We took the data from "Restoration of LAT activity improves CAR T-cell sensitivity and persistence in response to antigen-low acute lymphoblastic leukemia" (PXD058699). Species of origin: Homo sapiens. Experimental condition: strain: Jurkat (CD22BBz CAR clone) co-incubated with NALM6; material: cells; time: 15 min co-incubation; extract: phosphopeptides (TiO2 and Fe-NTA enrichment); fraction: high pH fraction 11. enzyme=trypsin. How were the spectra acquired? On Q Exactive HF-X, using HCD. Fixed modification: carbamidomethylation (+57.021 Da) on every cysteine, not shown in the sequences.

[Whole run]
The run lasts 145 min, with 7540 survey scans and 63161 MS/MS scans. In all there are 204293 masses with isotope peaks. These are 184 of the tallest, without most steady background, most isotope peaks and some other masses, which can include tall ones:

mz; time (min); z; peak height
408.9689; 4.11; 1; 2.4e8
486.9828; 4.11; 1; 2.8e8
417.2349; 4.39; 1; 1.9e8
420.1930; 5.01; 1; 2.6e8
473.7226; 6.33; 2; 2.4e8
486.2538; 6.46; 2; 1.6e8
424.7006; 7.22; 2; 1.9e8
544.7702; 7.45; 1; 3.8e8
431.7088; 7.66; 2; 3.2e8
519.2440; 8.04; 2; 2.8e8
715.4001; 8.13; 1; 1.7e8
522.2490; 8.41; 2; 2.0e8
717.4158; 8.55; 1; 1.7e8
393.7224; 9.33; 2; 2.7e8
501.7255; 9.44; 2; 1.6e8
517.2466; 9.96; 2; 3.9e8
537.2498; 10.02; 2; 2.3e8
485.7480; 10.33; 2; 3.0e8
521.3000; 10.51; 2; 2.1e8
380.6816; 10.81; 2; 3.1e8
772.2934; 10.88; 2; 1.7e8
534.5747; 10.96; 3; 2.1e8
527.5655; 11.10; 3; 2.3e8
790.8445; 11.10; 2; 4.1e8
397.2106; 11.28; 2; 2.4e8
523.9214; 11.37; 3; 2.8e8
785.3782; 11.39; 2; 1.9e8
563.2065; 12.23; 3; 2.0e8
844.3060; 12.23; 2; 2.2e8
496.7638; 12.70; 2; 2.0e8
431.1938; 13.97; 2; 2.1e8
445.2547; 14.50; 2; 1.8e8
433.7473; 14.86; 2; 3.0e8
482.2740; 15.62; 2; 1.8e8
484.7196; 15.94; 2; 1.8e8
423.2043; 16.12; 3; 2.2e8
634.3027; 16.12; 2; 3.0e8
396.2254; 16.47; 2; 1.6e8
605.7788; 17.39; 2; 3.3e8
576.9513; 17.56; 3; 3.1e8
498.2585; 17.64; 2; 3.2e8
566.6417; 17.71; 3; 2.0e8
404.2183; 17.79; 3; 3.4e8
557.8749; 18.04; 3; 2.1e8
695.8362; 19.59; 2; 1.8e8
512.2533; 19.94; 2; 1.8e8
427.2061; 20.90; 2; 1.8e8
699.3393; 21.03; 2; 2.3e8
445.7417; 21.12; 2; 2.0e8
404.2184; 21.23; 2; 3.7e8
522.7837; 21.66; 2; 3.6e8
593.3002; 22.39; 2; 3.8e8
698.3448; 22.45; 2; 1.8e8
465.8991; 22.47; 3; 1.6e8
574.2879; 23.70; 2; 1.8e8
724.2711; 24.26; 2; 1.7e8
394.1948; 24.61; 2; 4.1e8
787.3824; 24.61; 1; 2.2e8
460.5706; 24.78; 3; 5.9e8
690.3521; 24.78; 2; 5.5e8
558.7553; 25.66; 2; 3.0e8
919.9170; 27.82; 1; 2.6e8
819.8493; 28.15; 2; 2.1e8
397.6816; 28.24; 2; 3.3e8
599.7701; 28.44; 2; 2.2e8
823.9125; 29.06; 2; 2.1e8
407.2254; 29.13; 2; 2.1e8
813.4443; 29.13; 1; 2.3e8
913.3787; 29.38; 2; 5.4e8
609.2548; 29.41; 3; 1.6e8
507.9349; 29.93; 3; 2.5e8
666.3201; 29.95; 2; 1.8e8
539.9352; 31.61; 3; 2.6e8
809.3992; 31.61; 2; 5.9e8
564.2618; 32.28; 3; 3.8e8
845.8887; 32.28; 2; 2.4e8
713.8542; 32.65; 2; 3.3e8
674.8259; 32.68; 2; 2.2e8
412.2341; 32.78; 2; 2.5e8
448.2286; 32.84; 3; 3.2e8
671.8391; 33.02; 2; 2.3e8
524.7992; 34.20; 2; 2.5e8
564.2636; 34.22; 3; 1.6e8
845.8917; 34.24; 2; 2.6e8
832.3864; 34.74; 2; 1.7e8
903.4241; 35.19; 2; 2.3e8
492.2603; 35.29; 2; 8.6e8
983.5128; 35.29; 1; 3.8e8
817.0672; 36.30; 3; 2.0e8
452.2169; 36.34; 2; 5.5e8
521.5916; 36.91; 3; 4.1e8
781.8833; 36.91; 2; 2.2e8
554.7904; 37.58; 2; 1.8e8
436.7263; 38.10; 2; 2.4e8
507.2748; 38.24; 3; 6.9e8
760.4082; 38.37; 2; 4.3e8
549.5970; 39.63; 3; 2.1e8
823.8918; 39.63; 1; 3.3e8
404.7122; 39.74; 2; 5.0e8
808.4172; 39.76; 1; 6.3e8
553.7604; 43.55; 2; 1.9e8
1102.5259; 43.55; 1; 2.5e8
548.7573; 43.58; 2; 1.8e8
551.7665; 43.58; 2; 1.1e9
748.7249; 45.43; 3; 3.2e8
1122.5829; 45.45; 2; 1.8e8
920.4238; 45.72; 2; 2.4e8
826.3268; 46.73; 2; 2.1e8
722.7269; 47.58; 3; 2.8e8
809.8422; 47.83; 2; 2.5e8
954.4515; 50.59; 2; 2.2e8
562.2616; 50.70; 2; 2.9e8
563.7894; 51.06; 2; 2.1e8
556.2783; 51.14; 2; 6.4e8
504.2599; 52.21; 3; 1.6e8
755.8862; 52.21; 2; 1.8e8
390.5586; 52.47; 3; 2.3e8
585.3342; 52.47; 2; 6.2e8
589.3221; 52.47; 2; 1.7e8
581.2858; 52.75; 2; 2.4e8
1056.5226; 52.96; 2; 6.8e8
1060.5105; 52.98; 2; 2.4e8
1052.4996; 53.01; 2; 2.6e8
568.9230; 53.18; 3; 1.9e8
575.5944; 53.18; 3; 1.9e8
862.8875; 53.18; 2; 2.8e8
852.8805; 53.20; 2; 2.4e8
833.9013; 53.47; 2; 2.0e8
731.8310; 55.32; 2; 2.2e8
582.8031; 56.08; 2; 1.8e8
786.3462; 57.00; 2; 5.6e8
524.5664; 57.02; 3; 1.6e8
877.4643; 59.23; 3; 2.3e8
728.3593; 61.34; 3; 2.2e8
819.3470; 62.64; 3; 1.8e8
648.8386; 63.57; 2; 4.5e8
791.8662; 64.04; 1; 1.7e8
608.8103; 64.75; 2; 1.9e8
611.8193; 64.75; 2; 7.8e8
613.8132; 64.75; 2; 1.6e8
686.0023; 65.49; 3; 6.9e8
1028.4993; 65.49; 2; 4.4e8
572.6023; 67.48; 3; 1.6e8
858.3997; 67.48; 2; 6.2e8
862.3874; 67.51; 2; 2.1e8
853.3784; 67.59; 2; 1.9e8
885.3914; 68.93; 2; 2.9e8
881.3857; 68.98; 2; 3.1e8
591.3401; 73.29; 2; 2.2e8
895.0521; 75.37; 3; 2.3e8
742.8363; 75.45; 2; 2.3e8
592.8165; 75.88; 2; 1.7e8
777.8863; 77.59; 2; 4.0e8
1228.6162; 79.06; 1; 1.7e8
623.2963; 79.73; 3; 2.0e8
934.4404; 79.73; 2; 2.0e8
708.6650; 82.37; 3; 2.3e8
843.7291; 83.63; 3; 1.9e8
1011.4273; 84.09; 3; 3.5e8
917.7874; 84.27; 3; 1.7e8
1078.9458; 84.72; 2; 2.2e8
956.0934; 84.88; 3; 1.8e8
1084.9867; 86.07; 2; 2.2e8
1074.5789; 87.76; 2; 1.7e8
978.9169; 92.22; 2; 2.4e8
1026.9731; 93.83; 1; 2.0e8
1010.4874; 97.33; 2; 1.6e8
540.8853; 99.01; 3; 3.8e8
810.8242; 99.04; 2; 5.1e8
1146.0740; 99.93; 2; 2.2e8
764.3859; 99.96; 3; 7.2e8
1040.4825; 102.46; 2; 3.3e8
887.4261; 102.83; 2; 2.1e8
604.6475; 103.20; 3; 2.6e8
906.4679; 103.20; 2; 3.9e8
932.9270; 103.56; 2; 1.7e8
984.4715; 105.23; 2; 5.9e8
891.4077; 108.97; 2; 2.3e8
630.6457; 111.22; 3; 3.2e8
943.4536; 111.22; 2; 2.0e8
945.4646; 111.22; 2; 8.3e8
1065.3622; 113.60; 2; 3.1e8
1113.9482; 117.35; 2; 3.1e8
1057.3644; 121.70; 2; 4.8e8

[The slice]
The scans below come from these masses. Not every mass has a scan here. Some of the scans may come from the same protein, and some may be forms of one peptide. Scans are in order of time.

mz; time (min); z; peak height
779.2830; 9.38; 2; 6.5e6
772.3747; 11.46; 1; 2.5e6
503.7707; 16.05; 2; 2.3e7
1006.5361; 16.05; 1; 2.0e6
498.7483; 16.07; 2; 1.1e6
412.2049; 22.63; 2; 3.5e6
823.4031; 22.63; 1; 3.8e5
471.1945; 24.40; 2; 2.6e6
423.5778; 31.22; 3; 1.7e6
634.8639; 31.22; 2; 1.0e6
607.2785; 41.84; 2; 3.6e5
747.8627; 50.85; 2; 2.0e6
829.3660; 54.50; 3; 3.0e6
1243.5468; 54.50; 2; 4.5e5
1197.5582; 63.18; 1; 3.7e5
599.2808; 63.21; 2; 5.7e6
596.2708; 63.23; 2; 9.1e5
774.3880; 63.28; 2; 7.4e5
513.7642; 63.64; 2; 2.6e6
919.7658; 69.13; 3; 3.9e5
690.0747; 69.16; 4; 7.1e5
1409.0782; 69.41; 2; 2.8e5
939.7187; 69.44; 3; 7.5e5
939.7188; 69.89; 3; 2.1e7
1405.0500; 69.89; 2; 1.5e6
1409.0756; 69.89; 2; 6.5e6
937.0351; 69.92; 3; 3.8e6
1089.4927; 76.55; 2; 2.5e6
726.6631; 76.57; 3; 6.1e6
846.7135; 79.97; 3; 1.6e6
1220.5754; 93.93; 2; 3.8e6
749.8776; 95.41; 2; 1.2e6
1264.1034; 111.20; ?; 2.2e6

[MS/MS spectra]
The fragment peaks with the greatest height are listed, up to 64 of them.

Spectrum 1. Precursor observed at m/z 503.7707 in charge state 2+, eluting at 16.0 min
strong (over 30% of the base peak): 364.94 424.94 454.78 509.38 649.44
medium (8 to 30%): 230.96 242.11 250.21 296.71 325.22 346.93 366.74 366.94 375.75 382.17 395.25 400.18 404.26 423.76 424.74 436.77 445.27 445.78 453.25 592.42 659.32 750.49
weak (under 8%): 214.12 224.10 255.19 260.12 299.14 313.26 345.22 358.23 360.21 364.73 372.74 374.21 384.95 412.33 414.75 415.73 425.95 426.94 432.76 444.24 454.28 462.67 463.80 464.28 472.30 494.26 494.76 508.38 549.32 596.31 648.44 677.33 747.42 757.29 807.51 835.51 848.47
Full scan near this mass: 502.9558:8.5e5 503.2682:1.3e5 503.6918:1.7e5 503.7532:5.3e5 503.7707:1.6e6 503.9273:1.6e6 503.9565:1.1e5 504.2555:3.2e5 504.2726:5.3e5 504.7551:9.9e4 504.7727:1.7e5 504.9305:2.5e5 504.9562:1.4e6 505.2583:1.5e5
Best candidate: TGTGT(+79.97)PVK(+4.03)R(+6.02)
Chance of being right: 99%
Other possibilities: none
From: Zinc finger protein 644 (ZNF644, Q9H582)
Marked peaks: y2 = 313.26, y3 = 412.33, y4 = 509.38, y4²⁺ = 255.19, y6 = 747.42, y6²⁺ = 374.21, y7 = 848.47, y7²⁺ = 424.74, y8²⁺ = 453.25, b3 = 260.12, y5-H3PO4 = 592.42, y5-H3PO4²⁺ = 296.71, y6-H3PO4 = 649.44, y6-H3PO4²⁺ = 325.22, y7-H3PO4 = 750.49, y7-H3PO4²⁺ = 375.75, y7-H2O²⁺ = 415.73, y8-H3PO4 = 807.51, y8-H3PO4²⁺ = 404.26, y8-H2O²⁺ = 444.24, b3-H2O = 242.11, b4-H2O = 299.14, b5-H3PO4 = 400.18, b7-H3PO4 = 596.31, parent-H3PO4²⁺ = 454.78, parent-H2O²⁺ = 494.76

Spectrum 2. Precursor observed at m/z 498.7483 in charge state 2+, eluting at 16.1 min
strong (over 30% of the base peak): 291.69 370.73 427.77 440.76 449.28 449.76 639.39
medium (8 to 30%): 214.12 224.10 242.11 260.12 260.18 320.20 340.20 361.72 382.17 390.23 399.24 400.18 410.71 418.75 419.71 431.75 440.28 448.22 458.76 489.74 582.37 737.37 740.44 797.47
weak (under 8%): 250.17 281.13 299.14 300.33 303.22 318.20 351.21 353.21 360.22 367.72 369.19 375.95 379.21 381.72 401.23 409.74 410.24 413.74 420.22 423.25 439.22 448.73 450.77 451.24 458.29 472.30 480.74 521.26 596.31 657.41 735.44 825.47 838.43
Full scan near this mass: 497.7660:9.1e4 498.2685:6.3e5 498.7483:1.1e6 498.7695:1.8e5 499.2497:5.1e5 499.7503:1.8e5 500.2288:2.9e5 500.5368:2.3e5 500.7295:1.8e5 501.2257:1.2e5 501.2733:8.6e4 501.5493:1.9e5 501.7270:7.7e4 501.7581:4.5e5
Compared with scan 1, this peptide measures about 10.04 Da lighter. Shared peaks include that scan's b3. Moved by the same mass, divided by the ion's charge: that scan's y2 to 303.22, y4²⁺ to 250.17, y6 to 737.37, y6²⁺ to 369.19, y7 to 838.43.
Best candidate: TGTGT(+79.97)PVKR
Chance of being right: 95%
Other possibilities: none
From: Zinc finger protein 644 (ZNF644, Q9H582)
Marked peaks: y2 = 303.22, y4²⁺ = 250.17, y6 = 737.37, y6²⁺ = 369.19, y7 = 838.43, y7²⁺ = 419.71, y8²⁺ = 448.22, b3 = 260.12, y5-H3PO4 = 582.37, y5-H3PO4²⁺ = 291.69, y6-H3PO4 = 639.39, y6-H3PO4²⁺ = 320.20, y7-H3PO4 = 740.44, y7-H3PO4²⁺ = 370.73, y7-H2O²⁺ = 410.71, y8-H3PO4 = 797.47, y8-H3PO4²⁺ = 399.24, y8-H2O²⁺ = 439.22, b3-H2O = 242.11, b4-H2O = 299.14, b5-H3PO4 = 400.18, b7-H3PO4 = 596.31, parent-H3PO4²⁺ = 449.76, parent-H2O²⁺ = 489.74

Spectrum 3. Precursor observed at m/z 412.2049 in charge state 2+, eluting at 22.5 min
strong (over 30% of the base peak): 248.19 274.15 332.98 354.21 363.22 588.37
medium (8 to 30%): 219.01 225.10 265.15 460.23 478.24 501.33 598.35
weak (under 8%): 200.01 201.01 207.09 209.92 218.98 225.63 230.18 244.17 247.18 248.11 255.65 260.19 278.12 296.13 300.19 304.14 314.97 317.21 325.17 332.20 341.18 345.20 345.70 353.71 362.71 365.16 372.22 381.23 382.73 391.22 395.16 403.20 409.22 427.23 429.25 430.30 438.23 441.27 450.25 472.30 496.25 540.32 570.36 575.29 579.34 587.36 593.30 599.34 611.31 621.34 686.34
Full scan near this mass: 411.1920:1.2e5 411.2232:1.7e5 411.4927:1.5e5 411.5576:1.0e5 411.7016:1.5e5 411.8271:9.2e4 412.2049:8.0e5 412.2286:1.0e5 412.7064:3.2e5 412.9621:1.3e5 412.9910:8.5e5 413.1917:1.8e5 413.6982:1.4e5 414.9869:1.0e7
Best candidate: HSAIS(+79.97)PK(+4.03)
Chance of being right: 99%
Other possibilities: none
From: Zinc finger CCCH domain-containing protein 8 (ZC3H8, Q8N5P1)
Marked peaks: y2 = 248.19, y6 = 686.34, b2 = 225.10, b3 = 296.13, b4 = 409.22, y2-H2O = 230.18, y3-H3PO4 = 317.21, y5-H3PO4 = 501.33, y6-H3PO4 = 588.37, b2-H2O = 207.09, b3-H2O = 278.12, b5-H3PO4 = 478.24, b6-H3PO4 = 575.29, a4 = 381.23, parent-H3PO4²⁺ = 363.22, parent-H2O²⁺ = 403.20

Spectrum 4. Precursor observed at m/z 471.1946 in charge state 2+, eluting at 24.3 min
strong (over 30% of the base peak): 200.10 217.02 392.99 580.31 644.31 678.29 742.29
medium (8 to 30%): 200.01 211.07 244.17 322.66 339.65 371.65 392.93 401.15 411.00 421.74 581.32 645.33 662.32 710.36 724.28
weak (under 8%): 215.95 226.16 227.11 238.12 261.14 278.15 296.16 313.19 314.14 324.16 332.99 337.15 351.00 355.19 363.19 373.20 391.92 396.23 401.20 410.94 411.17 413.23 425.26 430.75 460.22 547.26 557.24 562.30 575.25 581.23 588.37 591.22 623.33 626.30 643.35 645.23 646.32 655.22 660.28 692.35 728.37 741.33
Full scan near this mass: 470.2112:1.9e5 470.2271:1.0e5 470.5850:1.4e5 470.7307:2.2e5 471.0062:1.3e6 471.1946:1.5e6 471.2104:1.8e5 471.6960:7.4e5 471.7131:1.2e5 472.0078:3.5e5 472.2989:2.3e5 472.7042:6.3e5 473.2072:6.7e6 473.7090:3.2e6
Best candidate: AQPSM(+15.99)S(+79.97)PK
Chance of being right: 98%
Other possibilities: none
From: Cytoplasmic 60S subunit biogenesis factor ZNF622 (ZNF622, Q969S3)
Marked peaks: y2 = 244.17, y3 = 411.17, y6 = 742.29, y6²⁺ = 371.65, b2 = 200.10, y2-H2O = 226.16, y3-H3PO4 = 313.19, y4-H3PO4 = 460.22, y5-H3PO4 = 547.26, y6-H3PO4 = 644.31, y6-CH4SO = 678.29, y6-H2O = 724.28, y6-H3PO4²⁺ = 322.66, y6-CH4SO²⁺ = 339.65

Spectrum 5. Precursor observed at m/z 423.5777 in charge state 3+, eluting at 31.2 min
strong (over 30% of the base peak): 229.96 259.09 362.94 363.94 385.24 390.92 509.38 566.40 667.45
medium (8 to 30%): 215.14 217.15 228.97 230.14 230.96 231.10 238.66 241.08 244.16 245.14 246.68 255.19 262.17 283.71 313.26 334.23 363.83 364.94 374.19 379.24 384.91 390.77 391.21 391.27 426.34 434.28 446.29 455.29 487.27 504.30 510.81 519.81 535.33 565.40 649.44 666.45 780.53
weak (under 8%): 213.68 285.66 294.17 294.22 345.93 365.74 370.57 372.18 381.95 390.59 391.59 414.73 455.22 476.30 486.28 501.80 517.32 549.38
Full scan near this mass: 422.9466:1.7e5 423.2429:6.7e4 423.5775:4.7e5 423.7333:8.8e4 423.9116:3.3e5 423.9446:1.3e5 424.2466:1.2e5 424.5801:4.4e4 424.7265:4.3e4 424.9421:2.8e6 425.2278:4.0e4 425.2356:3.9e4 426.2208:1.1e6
Best candidate: K(+4.03)EEITGT(+79.97)LR(+6.02)K(+4.03)
Chance of being right: 99%
Other possibilities: none
From: Talin-1 (TLN1, Q9Y490)
Marked peaks: y2 = 313.26, y3 = 426.34, y3²⁺ = 213.68, b2 = 262.17, b3 = 391.21, b4 = 504.30, y4-H3PO4 = 509.38, y4-H3PO4²⁺ = 255.19, y5-H3PO4 = 566.40, y5-H3PO4²⁺ = 283.71, y6-H3PO4 = 667.45, y6-H3PO4²⁺ = 334.23, y7-H3PO4 = 780.53, y7-H3PO4²⁺ = 390.77, y8-H3PO4²⁺ = 455.29, y9-H3PO4²⁺ = 519.81, b2-H2O = 244.16, b2-NH3 = 245.14, b3-NH3 = 374.19, b4-NH3 = 487.27, b5-H2O²⁺ = 294.17, b9-H3PO4²⁺ = 510.81, a4 = 476.30, parent-H3PO4³⁺ = 390.92, internal IT = 215.14, internal EE-CO = 231.10, internal EE-H2O = 241.08, internal EE = 259.09, internal EEI = 372.18

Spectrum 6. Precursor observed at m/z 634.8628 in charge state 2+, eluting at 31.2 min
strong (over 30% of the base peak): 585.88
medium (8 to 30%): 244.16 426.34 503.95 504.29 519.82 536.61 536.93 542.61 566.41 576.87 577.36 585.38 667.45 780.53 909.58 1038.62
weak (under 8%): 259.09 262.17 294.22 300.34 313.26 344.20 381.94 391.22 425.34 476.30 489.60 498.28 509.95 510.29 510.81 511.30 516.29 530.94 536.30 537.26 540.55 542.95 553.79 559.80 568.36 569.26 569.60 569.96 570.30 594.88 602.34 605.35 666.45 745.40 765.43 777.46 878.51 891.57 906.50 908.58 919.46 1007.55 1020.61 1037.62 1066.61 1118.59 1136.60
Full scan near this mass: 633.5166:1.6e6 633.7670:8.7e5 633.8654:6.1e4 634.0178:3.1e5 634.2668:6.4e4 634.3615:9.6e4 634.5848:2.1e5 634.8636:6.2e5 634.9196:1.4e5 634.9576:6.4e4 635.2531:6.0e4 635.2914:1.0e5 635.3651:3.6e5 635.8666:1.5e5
Same neutral mass as scan 5, at another charge and at about the same time. The peaks in common include scan 5's b2, b3, y2 and y3.
Best candidate: K(+4.03)EEITGT(+79.97)LR(+6.02)K(+4.03)
Chance of being right: 98%
Other possibilities: none
From: Talin-1 (TLN1, Q9Y490)
Marked peaks: y2 = 313.26, y3 = 426.34, y6 = 765.43, y7 = 878.51, y8 = 1007.55, y9 = 1136.60, b2 = 262.17, b3 = 391.22, b5 = 605.35, b9 = 1118.59, b9²⁺ = 559.80, y5-H3PO4 = 566.41, y6-H3PO4 = 667.45, y7-H3PO4 = 780.53, y8-H3PO4 = 909.58, y9-H3PO4 = 1038.62, y9-H3PO4²⁺ = 519.82, b2-H2O = 244.16, b7-H3PO4 = 745.40, b9-H3PO4 = 1020.61, b9-H3PO4²⁺ = 510.81, parent-H3PO4²⁺ = 585.88, internal EE = 259.09

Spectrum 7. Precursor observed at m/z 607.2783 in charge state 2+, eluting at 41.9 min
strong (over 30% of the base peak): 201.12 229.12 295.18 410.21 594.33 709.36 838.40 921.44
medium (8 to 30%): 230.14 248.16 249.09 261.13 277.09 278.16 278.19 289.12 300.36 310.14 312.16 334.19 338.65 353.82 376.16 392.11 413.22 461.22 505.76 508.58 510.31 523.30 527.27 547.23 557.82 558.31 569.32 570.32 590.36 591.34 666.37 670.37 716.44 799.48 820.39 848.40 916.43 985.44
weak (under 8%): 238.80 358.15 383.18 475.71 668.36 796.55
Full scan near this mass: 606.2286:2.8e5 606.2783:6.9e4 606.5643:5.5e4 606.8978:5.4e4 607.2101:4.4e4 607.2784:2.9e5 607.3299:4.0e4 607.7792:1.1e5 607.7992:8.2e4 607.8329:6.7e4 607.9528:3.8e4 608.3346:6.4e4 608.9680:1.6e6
Best candidate: DIM(+15.99)EDAIDNR(+6.02)
Chance of being right: 99%
Other possibilities: none
From: Syntaxin-binding protein 3 (STXBP3, O00186)
Marked peaks: y2 = 295.18, y3 = 410.21, y4 = 523.30, y5 = 594.33, y6 = 709.36, y7 = 838.40, y8 = 985.44, b2 = 229.12, b3 = 376.16, y2-NH3 = 278.16, y7-H2O = 820.39, y8-CH4SO = 921.44, b3-CH4SO = 312.16, b3-H2O = 358.15, a2 = 201.12, internal M(+15.99)E-CO = 249.09, internal IM(+15.99) = 261.13, internal M(+15.99)E = 277.09

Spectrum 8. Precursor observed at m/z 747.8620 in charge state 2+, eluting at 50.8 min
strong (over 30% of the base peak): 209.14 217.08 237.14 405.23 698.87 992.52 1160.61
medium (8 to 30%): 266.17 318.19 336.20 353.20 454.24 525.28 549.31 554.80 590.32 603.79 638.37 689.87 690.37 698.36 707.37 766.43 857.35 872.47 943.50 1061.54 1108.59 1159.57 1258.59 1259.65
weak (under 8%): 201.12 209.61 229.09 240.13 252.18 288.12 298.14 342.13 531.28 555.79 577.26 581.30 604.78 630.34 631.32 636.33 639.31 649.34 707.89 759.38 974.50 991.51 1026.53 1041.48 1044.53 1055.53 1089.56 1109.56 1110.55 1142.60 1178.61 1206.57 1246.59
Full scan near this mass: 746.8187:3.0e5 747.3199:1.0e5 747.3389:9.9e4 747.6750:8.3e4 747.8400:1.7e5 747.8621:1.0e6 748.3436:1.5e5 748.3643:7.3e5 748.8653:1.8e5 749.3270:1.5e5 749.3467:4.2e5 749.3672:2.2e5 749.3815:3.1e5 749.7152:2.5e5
Best candidate: HVVS(+79.97)PEQIATSDK(+4.03)
Chance of being right: 99%
Other possibilities: none
From: Zinc finger protein 644 (ZNF644, Q9H582)
Marked peaks: y2 = 266.17, y3 = 353.20, y4 = 454.24, y5 = 525.28, y6 = 638.37, y7 = 766.43, y9 = 992.52, y11 = 1258.59, b2 = 237.14, b3 = 336.20, b9 = 1041.48, y9-H2O = 974.50, y10-H3PO4 = 1061.54, y10-H3PO4²⁺ = 531.28, y11-H3PO4 = 1160.61, b3-H2O = 318.19, b4-H3PO4 = 405.23, b6-H3PO4 = 631.32, b7-H3PO4 = 759.38, b8-H3PO4 = 872.47, b9-H3PO4 = 943.50, a2 = 209.14, parent-H3PO4²⁺ = 698.87

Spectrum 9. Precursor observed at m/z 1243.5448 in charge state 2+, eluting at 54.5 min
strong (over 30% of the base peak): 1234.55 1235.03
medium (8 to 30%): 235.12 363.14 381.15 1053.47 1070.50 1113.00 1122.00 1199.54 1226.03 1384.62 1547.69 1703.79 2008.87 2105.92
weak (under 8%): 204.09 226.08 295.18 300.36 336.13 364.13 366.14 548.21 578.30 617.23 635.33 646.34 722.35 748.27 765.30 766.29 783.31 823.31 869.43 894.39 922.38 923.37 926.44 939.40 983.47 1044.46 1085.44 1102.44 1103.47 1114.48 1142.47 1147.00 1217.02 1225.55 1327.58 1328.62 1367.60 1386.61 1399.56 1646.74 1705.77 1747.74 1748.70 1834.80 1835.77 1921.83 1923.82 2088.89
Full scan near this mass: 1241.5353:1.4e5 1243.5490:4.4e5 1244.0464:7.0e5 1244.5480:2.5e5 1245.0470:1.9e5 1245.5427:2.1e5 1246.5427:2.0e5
Best candidate: QDHPSSMGVYGQESGGFSGPGENR(+6.02)
Chance of being right: 99%
Other possibilities: none
From: RNA-binding protein EWS (EWSR1, Q01844)
Marked peaks: y2 = 295.18, y5 = 578.30, y6 = 635.33, y7 = 722.35, y8 = 869.43, y9 = 926.44, y10 = 983.47, y11 = 1070.50, y12 = 1199.54, y13 = 1327.58, y14 = 1384.62, y15 = 1547.69, y16 = 1646.74, y17 = 1703.79, y18 = 1834.80, y19 = 1921.83, y20 = 2008.87, y21 = 2105.92, y21²⁺ = 1053.47, y22²⁺ = 1122.00, b3 = 381.15, b7 = 783.31, b9 = 939.40, b10 = 1102.44, y14-NH3 = 1367.60, y21-NH3 = 2088.89, y21-H2O²⁺ = 1044.46, y22-H2O²⁺ = 1113.00, b2-H2O = 226.08, b3-H2O = 363.14, b3-NH3 = 364.13, b5-NH3 = 548.21, b7-H2O = 765.30, b7-NH3 = 766.29, b8-NH3 = 823.31, b9-NH3 = 922.38, b10-NH3 = 1085.44, b11-NH3 = 1142.47, b13-NH3 = 1399.56, parent-H2O²⁺ = 1234.55, parent-NH3²⁺ = 1235.03, internal HP = 235.12

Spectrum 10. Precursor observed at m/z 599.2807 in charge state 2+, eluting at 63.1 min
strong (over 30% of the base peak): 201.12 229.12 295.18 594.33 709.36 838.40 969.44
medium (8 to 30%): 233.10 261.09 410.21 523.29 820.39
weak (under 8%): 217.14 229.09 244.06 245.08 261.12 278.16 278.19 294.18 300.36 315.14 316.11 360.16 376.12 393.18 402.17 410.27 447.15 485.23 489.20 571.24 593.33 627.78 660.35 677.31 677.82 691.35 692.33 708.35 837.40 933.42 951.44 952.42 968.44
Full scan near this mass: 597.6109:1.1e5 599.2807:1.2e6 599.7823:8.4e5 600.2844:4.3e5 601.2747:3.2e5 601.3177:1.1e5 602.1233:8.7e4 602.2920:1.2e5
Compared with scan 7, this peptide measures about 16.00 Da lighter. Recurring here: scan 7's b2, y2, y3, y4, y5, y6 and y7. Moved by the same mass: that scan's b3 to 360.16, y8 to 969.44.
Best candidate: DIMEDAIDNR(+6.02)
Chance of being right: 99%
Other possibilities: none
From: Syntaxin-binding protein 3 (STXBP3, O00186)
Marked peaks: y2 = 295.18, y3 = 410.21, y4 = 523.29, y5 = 594.33, y6 = 709.36, y7 = 838.40, y8 = 969.44, y8²⁺ = 485.23, b2 = 229.12, b3 = 360.16, b4 = 489.20, y2-NH3 = 278.16, y3-NH3 = 393.18, y6-H2O = 691.35, y6-NH3 = 692.33, y7-H2O = 820.39, y8-H2O = 951.44, a2 = 201.12, internal ME-CO = 233.10, internal ED = 245.08, internal ME = 261.09, internal EDA = 316.11, internal MED = 376.12, internal MEDA = 447.15

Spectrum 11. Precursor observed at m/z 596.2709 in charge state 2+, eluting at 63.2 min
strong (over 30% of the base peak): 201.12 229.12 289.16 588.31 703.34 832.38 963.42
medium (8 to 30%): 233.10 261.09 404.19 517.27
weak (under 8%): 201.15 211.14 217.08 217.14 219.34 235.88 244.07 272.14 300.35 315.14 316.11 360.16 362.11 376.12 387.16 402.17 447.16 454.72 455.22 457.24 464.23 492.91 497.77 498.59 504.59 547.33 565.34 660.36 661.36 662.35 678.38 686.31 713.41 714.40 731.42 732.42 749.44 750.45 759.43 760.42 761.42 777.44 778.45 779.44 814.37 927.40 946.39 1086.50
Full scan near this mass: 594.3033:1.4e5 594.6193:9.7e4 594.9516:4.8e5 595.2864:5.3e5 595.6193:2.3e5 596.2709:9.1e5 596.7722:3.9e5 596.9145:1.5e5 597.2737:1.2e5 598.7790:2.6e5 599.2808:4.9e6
Relative to scan 10, this peptide measures about 6.02 Da lighter. Recurring here: scan 10's b2 and b3. Moved by the same mass: scan 10's y2 to 289.16, y3 to 404.19, y4 to 517.27, y5 to 588.31, y6 to 703.34.
Best candidate: DIMEDAIDNR
Chance of being right: 99%
Other possibilities: none
From: Syntaxin-binding protein 3 (STXBP3, O00186)
Marked peaks: y2 = 289.16, y3 = 404.19, y4 = 517.27, y5 = 588.31, y6 = 703.34, y7 = 832.38, y8 = 963.42, b2 = 229.12, b3 = 360.16, y2-NH3 = 272.14, y3-NH3 = 387.16, y6-NH3 = 686.31, y7-H2O = 814.37, y8-NH3 = 946.39, a2 = 201.12, internal ME-CO = 233.10, internal ME = 261.09, internal EDA = 316.11, internal MED = 376.12, internal MEDA = 447.16

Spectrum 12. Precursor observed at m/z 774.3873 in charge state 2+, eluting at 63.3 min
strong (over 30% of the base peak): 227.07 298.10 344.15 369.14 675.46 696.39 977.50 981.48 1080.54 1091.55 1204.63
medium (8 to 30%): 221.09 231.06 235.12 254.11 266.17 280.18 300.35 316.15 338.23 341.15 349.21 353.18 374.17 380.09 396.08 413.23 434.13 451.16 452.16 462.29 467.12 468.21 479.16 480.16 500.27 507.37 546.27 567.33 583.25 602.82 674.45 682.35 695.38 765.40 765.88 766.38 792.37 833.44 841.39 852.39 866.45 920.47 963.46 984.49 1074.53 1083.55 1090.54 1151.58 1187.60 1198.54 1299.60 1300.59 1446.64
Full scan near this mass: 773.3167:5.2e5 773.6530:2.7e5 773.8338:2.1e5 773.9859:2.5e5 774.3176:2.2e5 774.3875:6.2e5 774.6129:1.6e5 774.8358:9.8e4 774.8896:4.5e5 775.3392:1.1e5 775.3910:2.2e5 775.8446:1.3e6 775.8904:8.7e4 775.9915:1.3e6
Best candidate: DDILNGSHPVSFDK(+4.03)
Chance of being right: 99%
Other possibilities: none
From: Talin-1 (TLN1, Q9Y490)
Marked peaks: y2 = 266.17, y3 = 413.23, y4 = 500.27, y6 = 696.39, y9 = 977.50, y10 = 1091.55, y10²⁺ = 546.27, y11 = 1204.63, y11²⁺ = 602.82, b2 = 231.06, b3 = 344.15, b8 = 852.39, y10-NH3 = 1074.53, y11-NH3 = 1187.60, a3 = 316.15, parent-NH3²⁺ = 765.88, parent-NH3²⁺ iso1 = 766.38

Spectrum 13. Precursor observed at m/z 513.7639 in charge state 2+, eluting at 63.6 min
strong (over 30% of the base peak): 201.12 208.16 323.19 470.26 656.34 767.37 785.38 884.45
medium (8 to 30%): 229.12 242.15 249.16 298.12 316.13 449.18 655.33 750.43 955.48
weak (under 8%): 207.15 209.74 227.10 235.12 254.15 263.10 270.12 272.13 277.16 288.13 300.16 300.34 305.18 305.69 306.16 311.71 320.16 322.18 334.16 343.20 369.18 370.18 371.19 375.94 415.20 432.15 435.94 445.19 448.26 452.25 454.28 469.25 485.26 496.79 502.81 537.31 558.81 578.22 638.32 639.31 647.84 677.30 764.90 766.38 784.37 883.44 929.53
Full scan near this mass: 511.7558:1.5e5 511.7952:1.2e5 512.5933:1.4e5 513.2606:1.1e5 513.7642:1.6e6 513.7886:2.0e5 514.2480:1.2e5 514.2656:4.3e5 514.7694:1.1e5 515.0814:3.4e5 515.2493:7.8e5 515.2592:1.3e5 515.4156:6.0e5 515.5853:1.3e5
Best candidate: AAVEWFDGK(+4.03)
Chance of being right: 99%
Other possibilities: none
From: RNA-binding protein EWS (EWSR1, Q01844)
Marked peaks: y2 = 208.16, y3 = 323.19, y4 = 470.26, y5 = 656.34, y6 = 785.38, y7 = 884.45, y8 = 955.48, b3 = 242.15, b4 = 371.19, y3-H2O = 305.18, y3-NH3 = 306.16, y4-H2O = 452.25, y5-H2O = 638.32, y5-NH3 = 639.31, y5-NH3²⁺ = 320.16, y6-H2O = 767.37, a4 = 343.20, internal VE-CO = 201.12, internal VE = 229.12, internal FD = 263.10, internal EW-CO = 288.13, internal EW-H2O = 298.12, internal AVE = 300.16, internal EW = 316.13, internal WF = 334.16, internal VEW = 415.20, internal WFD = 449.18, internal EWFD = 578.22

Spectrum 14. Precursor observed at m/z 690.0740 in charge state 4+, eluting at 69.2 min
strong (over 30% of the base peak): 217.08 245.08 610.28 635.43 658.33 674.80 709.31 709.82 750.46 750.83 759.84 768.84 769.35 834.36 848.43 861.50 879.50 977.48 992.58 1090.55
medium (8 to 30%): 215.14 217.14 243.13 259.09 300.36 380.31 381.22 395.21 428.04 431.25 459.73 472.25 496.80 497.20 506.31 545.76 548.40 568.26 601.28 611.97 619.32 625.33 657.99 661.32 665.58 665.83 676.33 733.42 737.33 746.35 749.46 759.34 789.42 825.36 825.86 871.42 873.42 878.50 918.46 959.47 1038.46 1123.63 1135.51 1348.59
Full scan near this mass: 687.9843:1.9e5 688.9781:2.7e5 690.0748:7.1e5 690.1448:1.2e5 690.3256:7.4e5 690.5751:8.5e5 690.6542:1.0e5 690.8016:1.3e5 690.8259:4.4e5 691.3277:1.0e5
Best candidate: SK(+4.03)DHFGLEGDEESTMLEDSVS(+79.97)PK(+4.03)K(+4.03)
Chance of being right: 95%
Other possibilities: none
From: Talin-1 (TLN1, Q9Y490)
Marked peaks: y3 = 380.31, y6 = 733.42, y7 = 848.43, y8 = 977.48, y9 = 1090.55, b4 = 472.25, b5 = 619.32, b6 = 676.33, b7 = 789.42, b7²⁺ = 395.21, b8 = 918.46, b8²⁺ = 459.73, b10²⁺ = 545.76, b11²⁺ = 610.28, b12 = 1348.59, b12²⁺ = 674.80, b14²⁺ = 768.84, b15²⁺ = 834.36, y5-H3PO4 = 548.40, y6-H3PO4 = 635.43, y7-H3PO4 = 750.46, y8-H3PO4 = 879.50, y8-H2O = 959.47, y9-H3PO4 = 992.58, y9-H3PO4²⁺ = 496.80, y10-H3PO4 = 1123.63, y16-H3PO4²⁺ = 871.42, b6-H2O = 658.33, b11-H2O²⁺ = 601.28, b13-H2O²⁺ = 709.31, b13-NH3²⁺ = 709.82, b14-H2O²⁺ = 759.84, b15-H2O²⁺ = 825.36, b15-NH3²⁺ = 825.86, parent-H3PO4⁴⁺ = 665.58, internal LE-CO = 215.14, internal ES = 217.08, internal LE = 243.13, internal DE = 245.08, internal EE = 259.09, parent-H3PO4⁴⁺ iso1 = 665.83, b14²⁺ iso1 = 769.35

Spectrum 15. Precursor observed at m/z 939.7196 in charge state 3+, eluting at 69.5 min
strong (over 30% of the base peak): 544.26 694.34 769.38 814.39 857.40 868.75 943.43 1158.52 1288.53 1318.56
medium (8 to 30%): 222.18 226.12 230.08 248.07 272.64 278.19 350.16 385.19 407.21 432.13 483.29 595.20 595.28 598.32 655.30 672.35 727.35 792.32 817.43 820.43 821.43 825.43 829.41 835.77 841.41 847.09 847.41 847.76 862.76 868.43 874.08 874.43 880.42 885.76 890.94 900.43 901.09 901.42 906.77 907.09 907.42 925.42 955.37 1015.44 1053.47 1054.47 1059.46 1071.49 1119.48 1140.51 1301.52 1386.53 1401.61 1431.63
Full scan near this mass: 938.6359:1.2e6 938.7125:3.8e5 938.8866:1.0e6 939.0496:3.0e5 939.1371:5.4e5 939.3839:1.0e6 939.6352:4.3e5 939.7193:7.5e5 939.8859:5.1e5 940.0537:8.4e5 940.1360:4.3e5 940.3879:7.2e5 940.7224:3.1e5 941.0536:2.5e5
Best candidate: S(+79.97)K(+4.03)DYDVYSDNDICSQESEDNFAK(+4.03)
Chance of being right: 99%
Other possibilities: none
From: Zinc finger CCCH domain-containing protein 8 (ZC3H8, Q8N5P1)
Marked peaks: y2 = 222.18, y4 = 483.29, y5 = 598.32, y7 = 814.39, y8 = 943.43, y9 = 1071.49, y10 = 1158.52, y11 = 1318.56, y12 = 1431.63, b6 = 792.32, b7 = 955.37, b11 = 1386.53, y8-H2O = 925.42, y9-H2O = 1053.47, y9-NH3 = 1054.47, y10-H2O = 1140.51, y11-NH3 = 1301.52, b6-H3PO4 = 694.34, b7-H3PO4 = 857.40, b9-H3PO4 = 1059.46, b11-H3PO4 = 1288.53, b12-H3PO4 = 1401.61, internal DN = 230.08, internal CS = 248.07, internal SDND = 432.13

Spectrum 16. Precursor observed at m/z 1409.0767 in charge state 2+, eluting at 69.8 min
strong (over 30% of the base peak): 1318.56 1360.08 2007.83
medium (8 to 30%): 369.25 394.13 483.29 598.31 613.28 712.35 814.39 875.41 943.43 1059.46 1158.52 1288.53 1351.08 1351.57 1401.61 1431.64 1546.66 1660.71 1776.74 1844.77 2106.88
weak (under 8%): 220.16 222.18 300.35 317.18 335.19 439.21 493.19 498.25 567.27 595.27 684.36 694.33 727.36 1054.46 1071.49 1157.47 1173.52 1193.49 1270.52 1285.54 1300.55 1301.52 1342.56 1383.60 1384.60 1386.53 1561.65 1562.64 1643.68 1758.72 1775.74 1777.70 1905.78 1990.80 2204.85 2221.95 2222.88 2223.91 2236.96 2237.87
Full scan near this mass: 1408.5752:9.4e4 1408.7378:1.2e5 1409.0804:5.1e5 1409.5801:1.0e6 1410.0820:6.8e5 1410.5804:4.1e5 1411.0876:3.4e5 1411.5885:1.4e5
The same neutral mass as scan 15, in a different charge state and at about the same time. A modification may sit on another residue here, which would move the fragments between the two sites. Recurring here: that scan's y4, y5, y7, y8, y9, y10, y11 and y12.
Best candidate: SK(+4.03)DYDVYS(+79.97)DNDICSQESEDNFAK(+4.03)
Chance of being right: 99%
Other possibilities: none
From: Zinc finger CCCH domain-containing protein 8 (ZC3H8, Q8N5P1)
Marked peaks: y2 = 222.18, y3 = 369.25, y4 = 483.29, y5 = 598.31, y6 = 727.36, y7 = 814.39, y8 = 943.43, y9 = 1071.49, y10 = 1158.52, y11 = 1318.56, y12 = 1431.64, y13 = 1546.66, y14 = 1660.71, y15 = 1775.74, y18 = 2204.85, b2 = 220.16, b3 = 335.19, b4 = 498.25, b5 = 613.28, b6 = 712.35, b7 = 875.41, y9-NH3 = 1054.46, y11-H2O = 1300.55, y11-NH3 = 1301.52, y14-NH3 = 1643.68, y15-NH3 = 1758.72, y16-H3PO4 = 1844.77, y17-H3PO4 = 2007.83, y18-H3PO4 = 2106.88, b3-H2O = 317.18, b5-H2O = 595.27, b6-H2O = 694.33, b9-H3PO4 = 1059.46, b10-H3PO4 = 1173.52, b11-H3PO4 = 1288.53, b12-H3PO4 = 1401.61, b13-H3PO4 = 1561.65, b15-H3PO4 = 1776.74, b16-H3PO4 = 1905.78, a6 = 684.36, parent-H3PO4²⁺ = 1360.08, internal DYD = 394.13, internal DYDV = 493.19

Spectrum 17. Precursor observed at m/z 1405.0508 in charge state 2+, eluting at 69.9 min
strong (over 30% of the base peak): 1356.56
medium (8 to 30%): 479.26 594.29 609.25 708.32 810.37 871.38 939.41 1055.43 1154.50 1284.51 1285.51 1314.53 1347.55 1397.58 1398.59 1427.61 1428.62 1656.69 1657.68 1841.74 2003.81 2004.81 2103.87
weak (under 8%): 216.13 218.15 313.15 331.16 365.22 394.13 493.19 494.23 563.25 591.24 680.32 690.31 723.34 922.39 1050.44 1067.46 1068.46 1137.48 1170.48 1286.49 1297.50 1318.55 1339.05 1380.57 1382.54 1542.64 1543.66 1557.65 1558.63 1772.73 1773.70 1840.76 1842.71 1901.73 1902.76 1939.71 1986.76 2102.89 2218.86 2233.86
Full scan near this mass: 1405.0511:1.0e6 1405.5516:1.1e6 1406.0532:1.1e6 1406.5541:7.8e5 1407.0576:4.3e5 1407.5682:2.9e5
Best candidate: SKDYDVYS(+79.97)DNDICSQESEDNFAK
Chance of being right: 99%
Other possibilities: none
From: Zinc finger CCCH domain-containing protein 8 (ZC3H8, Q8N5P1)
Marked peaks: y2 = 218.15, y3 = 365.22, y4 = 479.26, y5 = 594.29, y6 = 723.34, y7 = 810.37, y8 = 939.41, y9 = 1067.46, y10 = 1154.50, y11 = 1314.53, y12 = 1427.61, y13 = 1542.64, y14 = 1656.69, b2 = 216.13, b3 = 331.16, b4 = 494.23, b5 = 609.25, b6 = 708.32, b7 = 871.38, y8-NH3 = 922.39, y9-NH3 = 1050.44, y10-NH3 = 1137.48, y17-H3PO4 = 2003.81, y18-H3PO4 = 2102.89, b3-H2O = 313.15, b5-H2O = 591.24, b6-H2O = 690.31, b9-H3PO4 = 1055.43, b11-H3PO4 = 1284.51, b12-H3PO4 = 1397.58, b15-H3PO4 = 1772.73, b16-H3PO4 = 1901.73, a6 = 680.32, internal DYD = 394.13, internal DYDV = 493.19, y9 iso1 = 1068.46, b11-H3PO4 iso1 = 1285.51, b12-H3PO4 iso1 = 1398.59, y12 iso1 = 1428.62, y13 iso1 = 1543.66, y14 iso1 = 1657.68

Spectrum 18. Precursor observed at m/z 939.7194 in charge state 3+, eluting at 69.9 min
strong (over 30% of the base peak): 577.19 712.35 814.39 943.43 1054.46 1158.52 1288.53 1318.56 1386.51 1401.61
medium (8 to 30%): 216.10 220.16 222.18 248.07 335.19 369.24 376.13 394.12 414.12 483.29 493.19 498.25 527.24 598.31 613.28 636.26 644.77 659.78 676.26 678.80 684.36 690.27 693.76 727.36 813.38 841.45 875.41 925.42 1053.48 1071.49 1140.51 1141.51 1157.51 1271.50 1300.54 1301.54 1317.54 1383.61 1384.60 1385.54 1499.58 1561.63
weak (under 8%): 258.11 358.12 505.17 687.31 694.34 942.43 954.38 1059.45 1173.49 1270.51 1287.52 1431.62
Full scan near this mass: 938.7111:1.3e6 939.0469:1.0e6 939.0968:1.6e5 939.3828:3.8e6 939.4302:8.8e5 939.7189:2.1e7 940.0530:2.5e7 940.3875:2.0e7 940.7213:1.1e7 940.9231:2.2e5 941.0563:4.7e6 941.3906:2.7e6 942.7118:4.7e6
Same precursor as scan 15 and at about the same time. A modification may sit on another residue here, which would move the fragments between the two sites. Recurring here: that scan's y2, y4, y5, y7, y8, y9, y10 and y11.
Best candidate: SK(+4.03)DYDVYS(+79.97)DNDICSQESEDNFAK(+4.03)
Chance of being right: 99%
Other possibilities: none
From: Zinc finger CCCH domain-containing protein 8 (ZC3H8, Q8N5P1)
Marked peaks: y2 = 222.18, y3 = 369.24, y4 = 483.29, y5 = 598.31, y6 = 727.36, y7 = 814.39, y8 = 943.43, y9 = 1071.49, y10 = 1158.52, y11 = 1318.56, y11²⁺ = 659.78, b2 = 220.16, b3 = 335.19, b4 = 498.25, b5 = 613.28, b6 = 712.35, b7 = 875.41, b11 = 1386.51, b11²⁺ = 693.76, b12 = 1499.58, y8-H2O = 925.42, y9-H2O = 1053.48, y9-NH3 = 1054.46, y9-H2O²⁺ = 527.24, y10-H2O = 1140.51, y11-H2O = 1300.54, y11-NH3 = 1301.54, b6-H2O = 694.34, b9-H3PO4 = 1059.45, b10-H3PO4 = 1173.49, b11-H3PO4 = 1288.53, b11-H3PO4²⁺ = 644.77, b12-H3PO4 = 1401.61, b13-H3PO4 = 1561.63, a6 = 684.36, internal SQ = 216.10, internal CS = 248.07, internal QE = 258.11, internal CSQ-H2O = 358.12, internal CSQ = 376.13, internal DYD = 394.12, internal DYDV = 493.19, internal CSQE = 505.17, y10-H2O iso1 = 1141.51

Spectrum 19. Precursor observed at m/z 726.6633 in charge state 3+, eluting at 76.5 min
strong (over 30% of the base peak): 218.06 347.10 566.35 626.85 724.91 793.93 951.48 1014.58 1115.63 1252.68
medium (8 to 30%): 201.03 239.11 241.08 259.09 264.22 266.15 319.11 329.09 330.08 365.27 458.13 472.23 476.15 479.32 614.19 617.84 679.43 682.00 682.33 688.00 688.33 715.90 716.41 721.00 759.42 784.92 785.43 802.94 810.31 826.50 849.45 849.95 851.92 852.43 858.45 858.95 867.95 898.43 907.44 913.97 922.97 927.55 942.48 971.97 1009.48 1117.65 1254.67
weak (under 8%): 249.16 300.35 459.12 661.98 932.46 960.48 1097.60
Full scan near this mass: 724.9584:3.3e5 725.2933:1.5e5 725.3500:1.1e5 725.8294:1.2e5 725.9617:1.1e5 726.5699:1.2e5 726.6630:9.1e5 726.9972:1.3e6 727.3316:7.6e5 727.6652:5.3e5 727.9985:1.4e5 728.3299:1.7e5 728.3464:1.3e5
Best candidate: CGEESS(+79.97)PVHTSTFLSNTLK(+4.03)
Chance of being right: 98%
Other possibilities: none
From: Zinc finger protein 644 (ZNF644, Q9H582)
Marked peaks: y2 = 264.22, y3 = 365.27, y4 = 479.32, y5 = 566.35, y6 = 679.43, y7 = 826.50, y8 = 927.55, y9 = 1014.58, y10 = 1115.63, y11 = 1252.68, y11²⁺ = 626.85, y13²⁺ = 724.91, y15²⁺ = 851.92, y18²⁺ = 1009.48, b2 = 218.06, b3 = 347.10, b4 = 476.15, y11-H2O²⁺ = 617.84, y13-H2O²⁺ = 715.90, y14-H3PO4²⁺ = 759.42, y15-H3PO4²⁺ = 802.94, y16-H2O²⁺ = 907.44, y17-H2O²⁺ = 971.97, y18-H3PO4²⁺ = 960.48, b3-H2O = 329.09, b4-H2O = 458.13, a3 = 319.11, internal HT = 239.11, internal EE-H2O = 241.08, internal EE = 259.09, y15²⁺ iso1 = 852.43

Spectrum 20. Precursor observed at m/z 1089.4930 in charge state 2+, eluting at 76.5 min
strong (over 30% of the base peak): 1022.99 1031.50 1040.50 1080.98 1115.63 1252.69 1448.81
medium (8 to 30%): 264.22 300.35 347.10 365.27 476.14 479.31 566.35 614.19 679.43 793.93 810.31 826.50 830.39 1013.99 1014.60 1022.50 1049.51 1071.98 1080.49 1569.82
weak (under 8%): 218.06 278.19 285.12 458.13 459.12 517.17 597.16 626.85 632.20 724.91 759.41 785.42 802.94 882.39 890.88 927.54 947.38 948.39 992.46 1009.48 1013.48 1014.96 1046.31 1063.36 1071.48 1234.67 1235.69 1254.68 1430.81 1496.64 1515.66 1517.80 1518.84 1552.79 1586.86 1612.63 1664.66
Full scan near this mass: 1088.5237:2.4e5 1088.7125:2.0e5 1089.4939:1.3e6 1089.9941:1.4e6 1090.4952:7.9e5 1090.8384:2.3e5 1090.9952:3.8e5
Same neutral mass as scan 19, in a different charge state and at about the same time. Shared peaks include scan 19's y7, y8, y9, y10, y11, y11²⁺, y13²⁺ and y18²⁺.
Best candidate: CGEESS(+79.97)PVHTSTFLSNTLK(+4.03)
Chance of being right: 95%
Other possibilities: none
From: Zinc finger protein 644 (ZNF644, Q9H582)
Marked peaks: y2 = 264.22, y3 = 365.27, y4 = 479.31, y5 = 566.35, y6 = 679.43, y7 = 826.50, y8 = 927.54, y9 = 1014.60, y10 = 1115.63, y11 = 1252.69, y11²⁺ = 626.85, y13 = 1448.81, y13²⁺ = 724.91, y18²⁺ = 1009.48, b2 = 218.06, b3 = 347.10, b4 = 476.14, b9 = 1063.36, b14 = 1612.63, y11-H2O = 1234.67, y13-H2O = 1430.81, y14-H3PO4²⁺ = 759.41, y15-H3PO4²⁺ = 802.94, b4-H2O = 458.13, b6-H3PO4 = 632.20, parent-H3PO4²⁺ = 1040.50, parent-H2O²⁺ = 1080.49, parent-NH3²⁺ = 1080.98

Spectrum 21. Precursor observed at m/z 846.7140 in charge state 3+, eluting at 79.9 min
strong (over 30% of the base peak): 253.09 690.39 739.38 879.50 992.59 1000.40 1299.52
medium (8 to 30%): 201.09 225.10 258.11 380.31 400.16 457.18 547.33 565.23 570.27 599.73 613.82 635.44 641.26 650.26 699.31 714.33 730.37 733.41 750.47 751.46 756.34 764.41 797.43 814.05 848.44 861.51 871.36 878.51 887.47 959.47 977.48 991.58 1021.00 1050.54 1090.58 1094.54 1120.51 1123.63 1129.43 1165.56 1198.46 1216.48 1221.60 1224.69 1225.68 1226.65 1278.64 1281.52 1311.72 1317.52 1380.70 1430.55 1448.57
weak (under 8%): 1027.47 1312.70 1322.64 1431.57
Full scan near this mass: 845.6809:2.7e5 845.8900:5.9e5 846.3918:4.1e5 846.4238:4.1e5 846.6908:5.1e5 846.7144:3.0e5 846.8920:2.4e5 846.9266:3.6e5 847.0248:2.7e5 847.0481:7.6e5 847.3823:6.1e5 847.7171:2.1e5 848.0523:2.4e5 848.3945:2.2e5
Against scan 14, this peptide measures about 219.15 Da lighter. Recurring here: scan 14's y3, y6, y7 and y8. Moved by the same mass: scan 14's b4 to 253.09 (b2 here), b5 to 400.16 (b3 here), b6 to 457.18 (b4 here), b7 to 570.27 (b5 here), b8 to 699.31 (b6 here).
Best candidate: DHFGLEGDEESTMLEDSVS(+79.97)PK(+4.03)K(+4.03)
Chance of being right: 90%
Other possibilities: DHFGLEGDEESTMLEDS(+79.97)VSPK(+4.03)K(+4.03) - 5%
The site of the modification is ambiguous.
From: Talin-1 (TLN1, Q9Y490)
Marked peaks for the first candidate: y3 = 380.31, y6 = 733.41, y7 = 848.44, y8 = 977.48, y9 = 1090.58, y10 = 1221.60, y11 = 1322.64, b2 = 253.09, b3 = 400.16, b4 = 457.18, b5 = 570.27, b6 = 699.31, b7 = 756.34, b8 = 871.36, b9 = 1000.40, b10 = 1129.43, b10²⁺ = 565.23, b11 = 1216.48, b12 = 1317.52, b13 = 1448.57, y6-H3PO4 = 635.44, y7-H3PO4 = 750.47, y8-H3PO4 = 879.50, y8-H2O = 959.47, y9-H3PO4 = 992.59, y10-H3PO4 = 1123.63, y11-H3PO4 = 1224.69, y12-H3PO4 = 1311.72, y19-H3PO4²⁺ = 1021.00, y20-H3PO4²⁺ = 1094.54, b11-H2O = 1198.46, b11-H2O²⁺ = 599.73, b12-H2O = 1299.52, b12-H2O²⁺ = 650.26, b13-H2O = 1430.55, a2 = 225.10, parent-H3PO4³⁺ = 814.05

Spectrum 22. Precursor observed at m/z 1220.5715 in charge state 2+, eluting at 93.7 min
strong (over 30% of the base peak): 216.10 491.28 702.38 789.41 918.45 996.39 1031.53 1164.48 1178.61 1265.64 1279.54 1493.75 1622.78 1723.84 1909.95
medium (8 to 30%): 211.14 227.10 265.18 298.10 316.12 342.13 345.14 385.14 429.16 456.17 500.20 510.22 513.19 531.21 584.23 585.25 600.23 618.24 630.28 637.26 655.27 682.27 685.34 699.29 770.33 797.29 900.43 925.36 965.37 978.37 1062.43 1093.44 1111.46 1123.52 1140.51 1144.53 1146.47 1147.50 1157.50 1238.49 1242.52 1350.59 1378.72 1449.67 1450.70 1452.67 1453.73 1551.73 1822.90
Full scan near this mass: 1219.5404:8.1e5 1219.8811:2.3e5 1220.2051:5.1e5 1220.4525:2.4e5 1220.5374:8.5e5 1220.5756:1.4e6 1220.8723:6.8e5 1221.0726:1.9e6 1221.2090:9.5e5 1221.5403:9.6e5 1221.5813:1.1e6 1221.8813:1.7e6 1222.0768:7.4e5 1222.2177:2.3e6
Best candidate: SQEGESVTEDISFLESPNPENK(+4.03)
Chance of being right: 99%
Other possibilities: none
From: Protein sel-1 homolog 1 (SEL1L, Q9UBV2)
Marked peaks: y2 = 265.18, y4 = 491.28, y6 = 702.38, y7 = 789.41, y8 = 918.45, y9 = 1031.53, y10 = 1178.61, y11 = 1265.64, y12 = 1378.72, y13 = 1493.75, y14 = 1622.78, y15 = 1723.84, y16 = 1822.90, y17 = 1909.95, b2 = 216.10, b3 = 345.14, b5 = 531.21, b6 = 618.24, b10 = 1062.43, y6-NH3 = 685.34, b4-NH3 = 385.14, b5-H2O = 513.19, b6-H2O = 600.23, b7-H2O = 699.29, b11-H2O = 1157.50, internal PE = 227.10, internal EGE-H2O = 298.10, internal EGE = 316.12

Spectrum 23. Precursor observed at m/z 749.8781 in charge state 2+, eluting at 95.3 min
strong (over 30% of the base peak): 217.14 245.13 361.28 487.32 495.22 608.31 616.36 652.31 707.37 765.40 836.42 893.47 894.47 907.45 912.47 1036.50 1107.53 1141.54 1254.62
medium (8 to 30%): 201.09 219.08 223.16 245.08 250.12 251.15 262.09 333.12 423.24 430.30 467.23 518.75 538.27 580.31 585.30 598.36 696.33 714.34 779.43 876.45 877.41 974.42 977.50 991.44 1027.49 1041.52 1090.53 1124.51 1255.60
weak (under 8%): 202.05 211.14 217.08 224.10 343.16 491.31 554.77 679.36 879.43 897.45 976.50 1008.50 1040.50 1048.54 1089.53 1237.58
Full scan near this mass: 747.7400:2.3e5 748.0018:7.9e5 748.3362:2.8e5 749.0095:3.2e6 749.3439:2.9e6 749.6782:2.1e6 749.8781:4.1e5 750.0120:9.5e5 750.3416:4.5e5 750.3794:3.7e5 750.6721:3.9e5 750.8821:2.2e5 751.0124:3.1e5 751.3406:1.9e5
Best candidate: MLLNDFLNDQNR(+6.02)
Chance of being right: 99%
Other possibilities: none
From: Hydroxymethylglutaryl-CoA synthase, cytoplasmic (HMGCS1, Q01581)
Marked peaks: y3 = 423.24, y4 = 538.27, y5 = 652.31, y6 = 765.40, y7 = 912.47, y8 = 1027.49, y9 = 1141.54, y10 = 1254.62, b2 = 245.13, y9-NH3 = 1124.51, a2 = 217.14, internal LND = 343.16

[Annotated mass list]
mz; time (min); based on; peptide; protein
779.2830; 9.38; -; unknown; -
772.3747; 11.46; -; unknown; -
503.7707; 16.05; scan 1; TGTGT(+79.97)PVK(+4.03)R(+6.02); ZNF644
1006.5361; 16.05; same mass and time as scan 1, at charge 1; TGTGT(+79.97)PVK(+4.03)R(+6.02); ZNF644
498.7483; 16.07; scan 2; TGTGT(+79.97)PVKR; ZNF644
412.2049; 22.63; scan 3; HSAIS(+79.97)PK(+4.03); ZC3H8
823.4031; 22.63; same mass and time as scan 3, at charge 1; HSAIS(+79.97)PK(+4.03); ZC3H8
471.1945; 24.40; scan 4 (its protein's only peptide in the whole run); AQPSM(+15.99)S(+79.97)PK; ZNF622 (rests on one peptide)
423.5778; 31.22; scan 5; K(+4.03)EEITGT(+79.97)LR(+6.02)K(+4.03); TLN1
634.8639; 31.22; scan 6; K(+4.03)EEITGT(+79.97)LR(+6.02)K(+4.03); TLN1
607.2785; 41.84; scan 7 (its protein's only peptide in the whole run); DIM(+15.99)EDAIDNR(+6.02); STXBP3 (rests on one peptide)
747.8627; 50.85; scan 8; HVVS(+79.97)PEQIATSDK(+4.03); ZNF644
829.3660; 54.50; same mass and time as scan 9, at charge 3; QDHPSSMGVYGQESGGFSGPGENR(+6.02); EWSR1
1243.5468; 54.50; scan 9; QDHPSSMGVYGQESGGFSGPGENR(+6.02); EWSR1
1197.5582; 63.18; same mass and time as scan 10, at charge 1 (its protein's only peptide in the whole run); DIMEDAIDNR(+6.02); STXBP3 (rests on one peptide)
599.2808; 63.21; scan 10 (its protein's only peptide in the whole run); DIMEDAIDNR(+6.02); STXBP3 (rests on one peptide)
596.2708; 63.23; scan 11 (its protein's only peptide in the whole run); DIMEDAIDNR; STXBP3 (rests on one peptide)
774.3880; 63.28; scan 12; DDILNGSHPVSFDK(+4.03); TLN1
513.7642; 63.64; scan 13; AAVEWFDGK(+4.03); EWSR1
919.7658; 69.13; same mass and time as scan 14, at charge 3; SK(+4.03)DHFGLEGDEESTMLEDSVS(+79.97)PK(+4.03)K(+4.03); TLN1
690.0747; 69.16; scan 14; SK(+4.03)DHFGLEGDEESTMLEDSVS(+79.97)PK(+4.03)K(+4.03); TLN1
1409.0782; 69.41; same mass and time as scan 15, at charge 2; S(+79.97)K(+4.03)DYDVYSDNDICSQESEDNFAK(+4.03); ZC3H8
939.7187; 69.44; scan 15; S(+79.97)K(+4.03)DYDVYSDNDICSQESEDNFAK(+4.03); ZC3H8
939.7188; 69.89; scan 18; SK(+4.03)DYDVYS(+79.97)DNDICSQESEDNFAK(+4.03); ZC3H8
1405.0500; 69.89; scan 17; SKDYDVYS(+79.97)DNDICSQESEDNFAK; ZC3H8
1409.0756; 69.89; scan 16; SK(+4.03)DYDVYS(+79.97)DNDICSQESEDNFAK(+4.03); ZC3H8
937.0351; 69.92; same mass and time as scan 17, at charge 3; SKDYDVYS(+79.97)DNDICSQESEDNFAK; ZC3H8
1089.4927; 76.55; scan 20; CGEESS(+79.97)PVHTSTFLSNTLK(+4.03); ZNF644
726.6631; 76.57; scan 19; CGEESS(+79.97)PVHTSTFLSNTLK(+4.03); ZNF644
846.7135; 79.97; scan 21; DHFGLEGDEESTMLEDSVS(+79.97)PK(+4.03)K(+4.03) (site uncertain); TLN1
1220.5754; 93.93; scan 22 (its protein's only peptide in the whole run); SQEGESVTEDISFLESPNPENK(+4.03); SEL1L (rests on one peptide)
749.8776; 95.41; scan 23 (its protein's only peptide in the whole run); MLLNDFLNDQNR(+6.02); HMGCS1 (rests on one peptide)
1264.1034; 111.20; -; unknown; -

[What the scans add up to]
- Scans 1, 2, 8, 19 and 20: 3 peptides of Zinc finger protein 644 (ZNF644, Q9H582). These scans cover residues 370-388, 997-1009 and 1016-1024 of its 1327 residues.
- Scans 3, 15, 16, 17 and 18: 2 peptides of Zinc finger CCCH domain-containing protein 8 (ZC3H8, Q8N5P1). These scans cover residues 55-61 and 70-92 of its 291 residues.
- Scans 5, 6, 12, 14 and 21: 4 peptides of Talin-1 (TLN1, Q9Y490). These scans cover residues 138-147, 221-234 and 405-428 of its 2541 residues.
- Scans 9 and 13: 2 peptides of RNA-binding protein EWS (EWSR1, Q01844). These scans cover residues 269-292 and 425-433 of its 656 residues.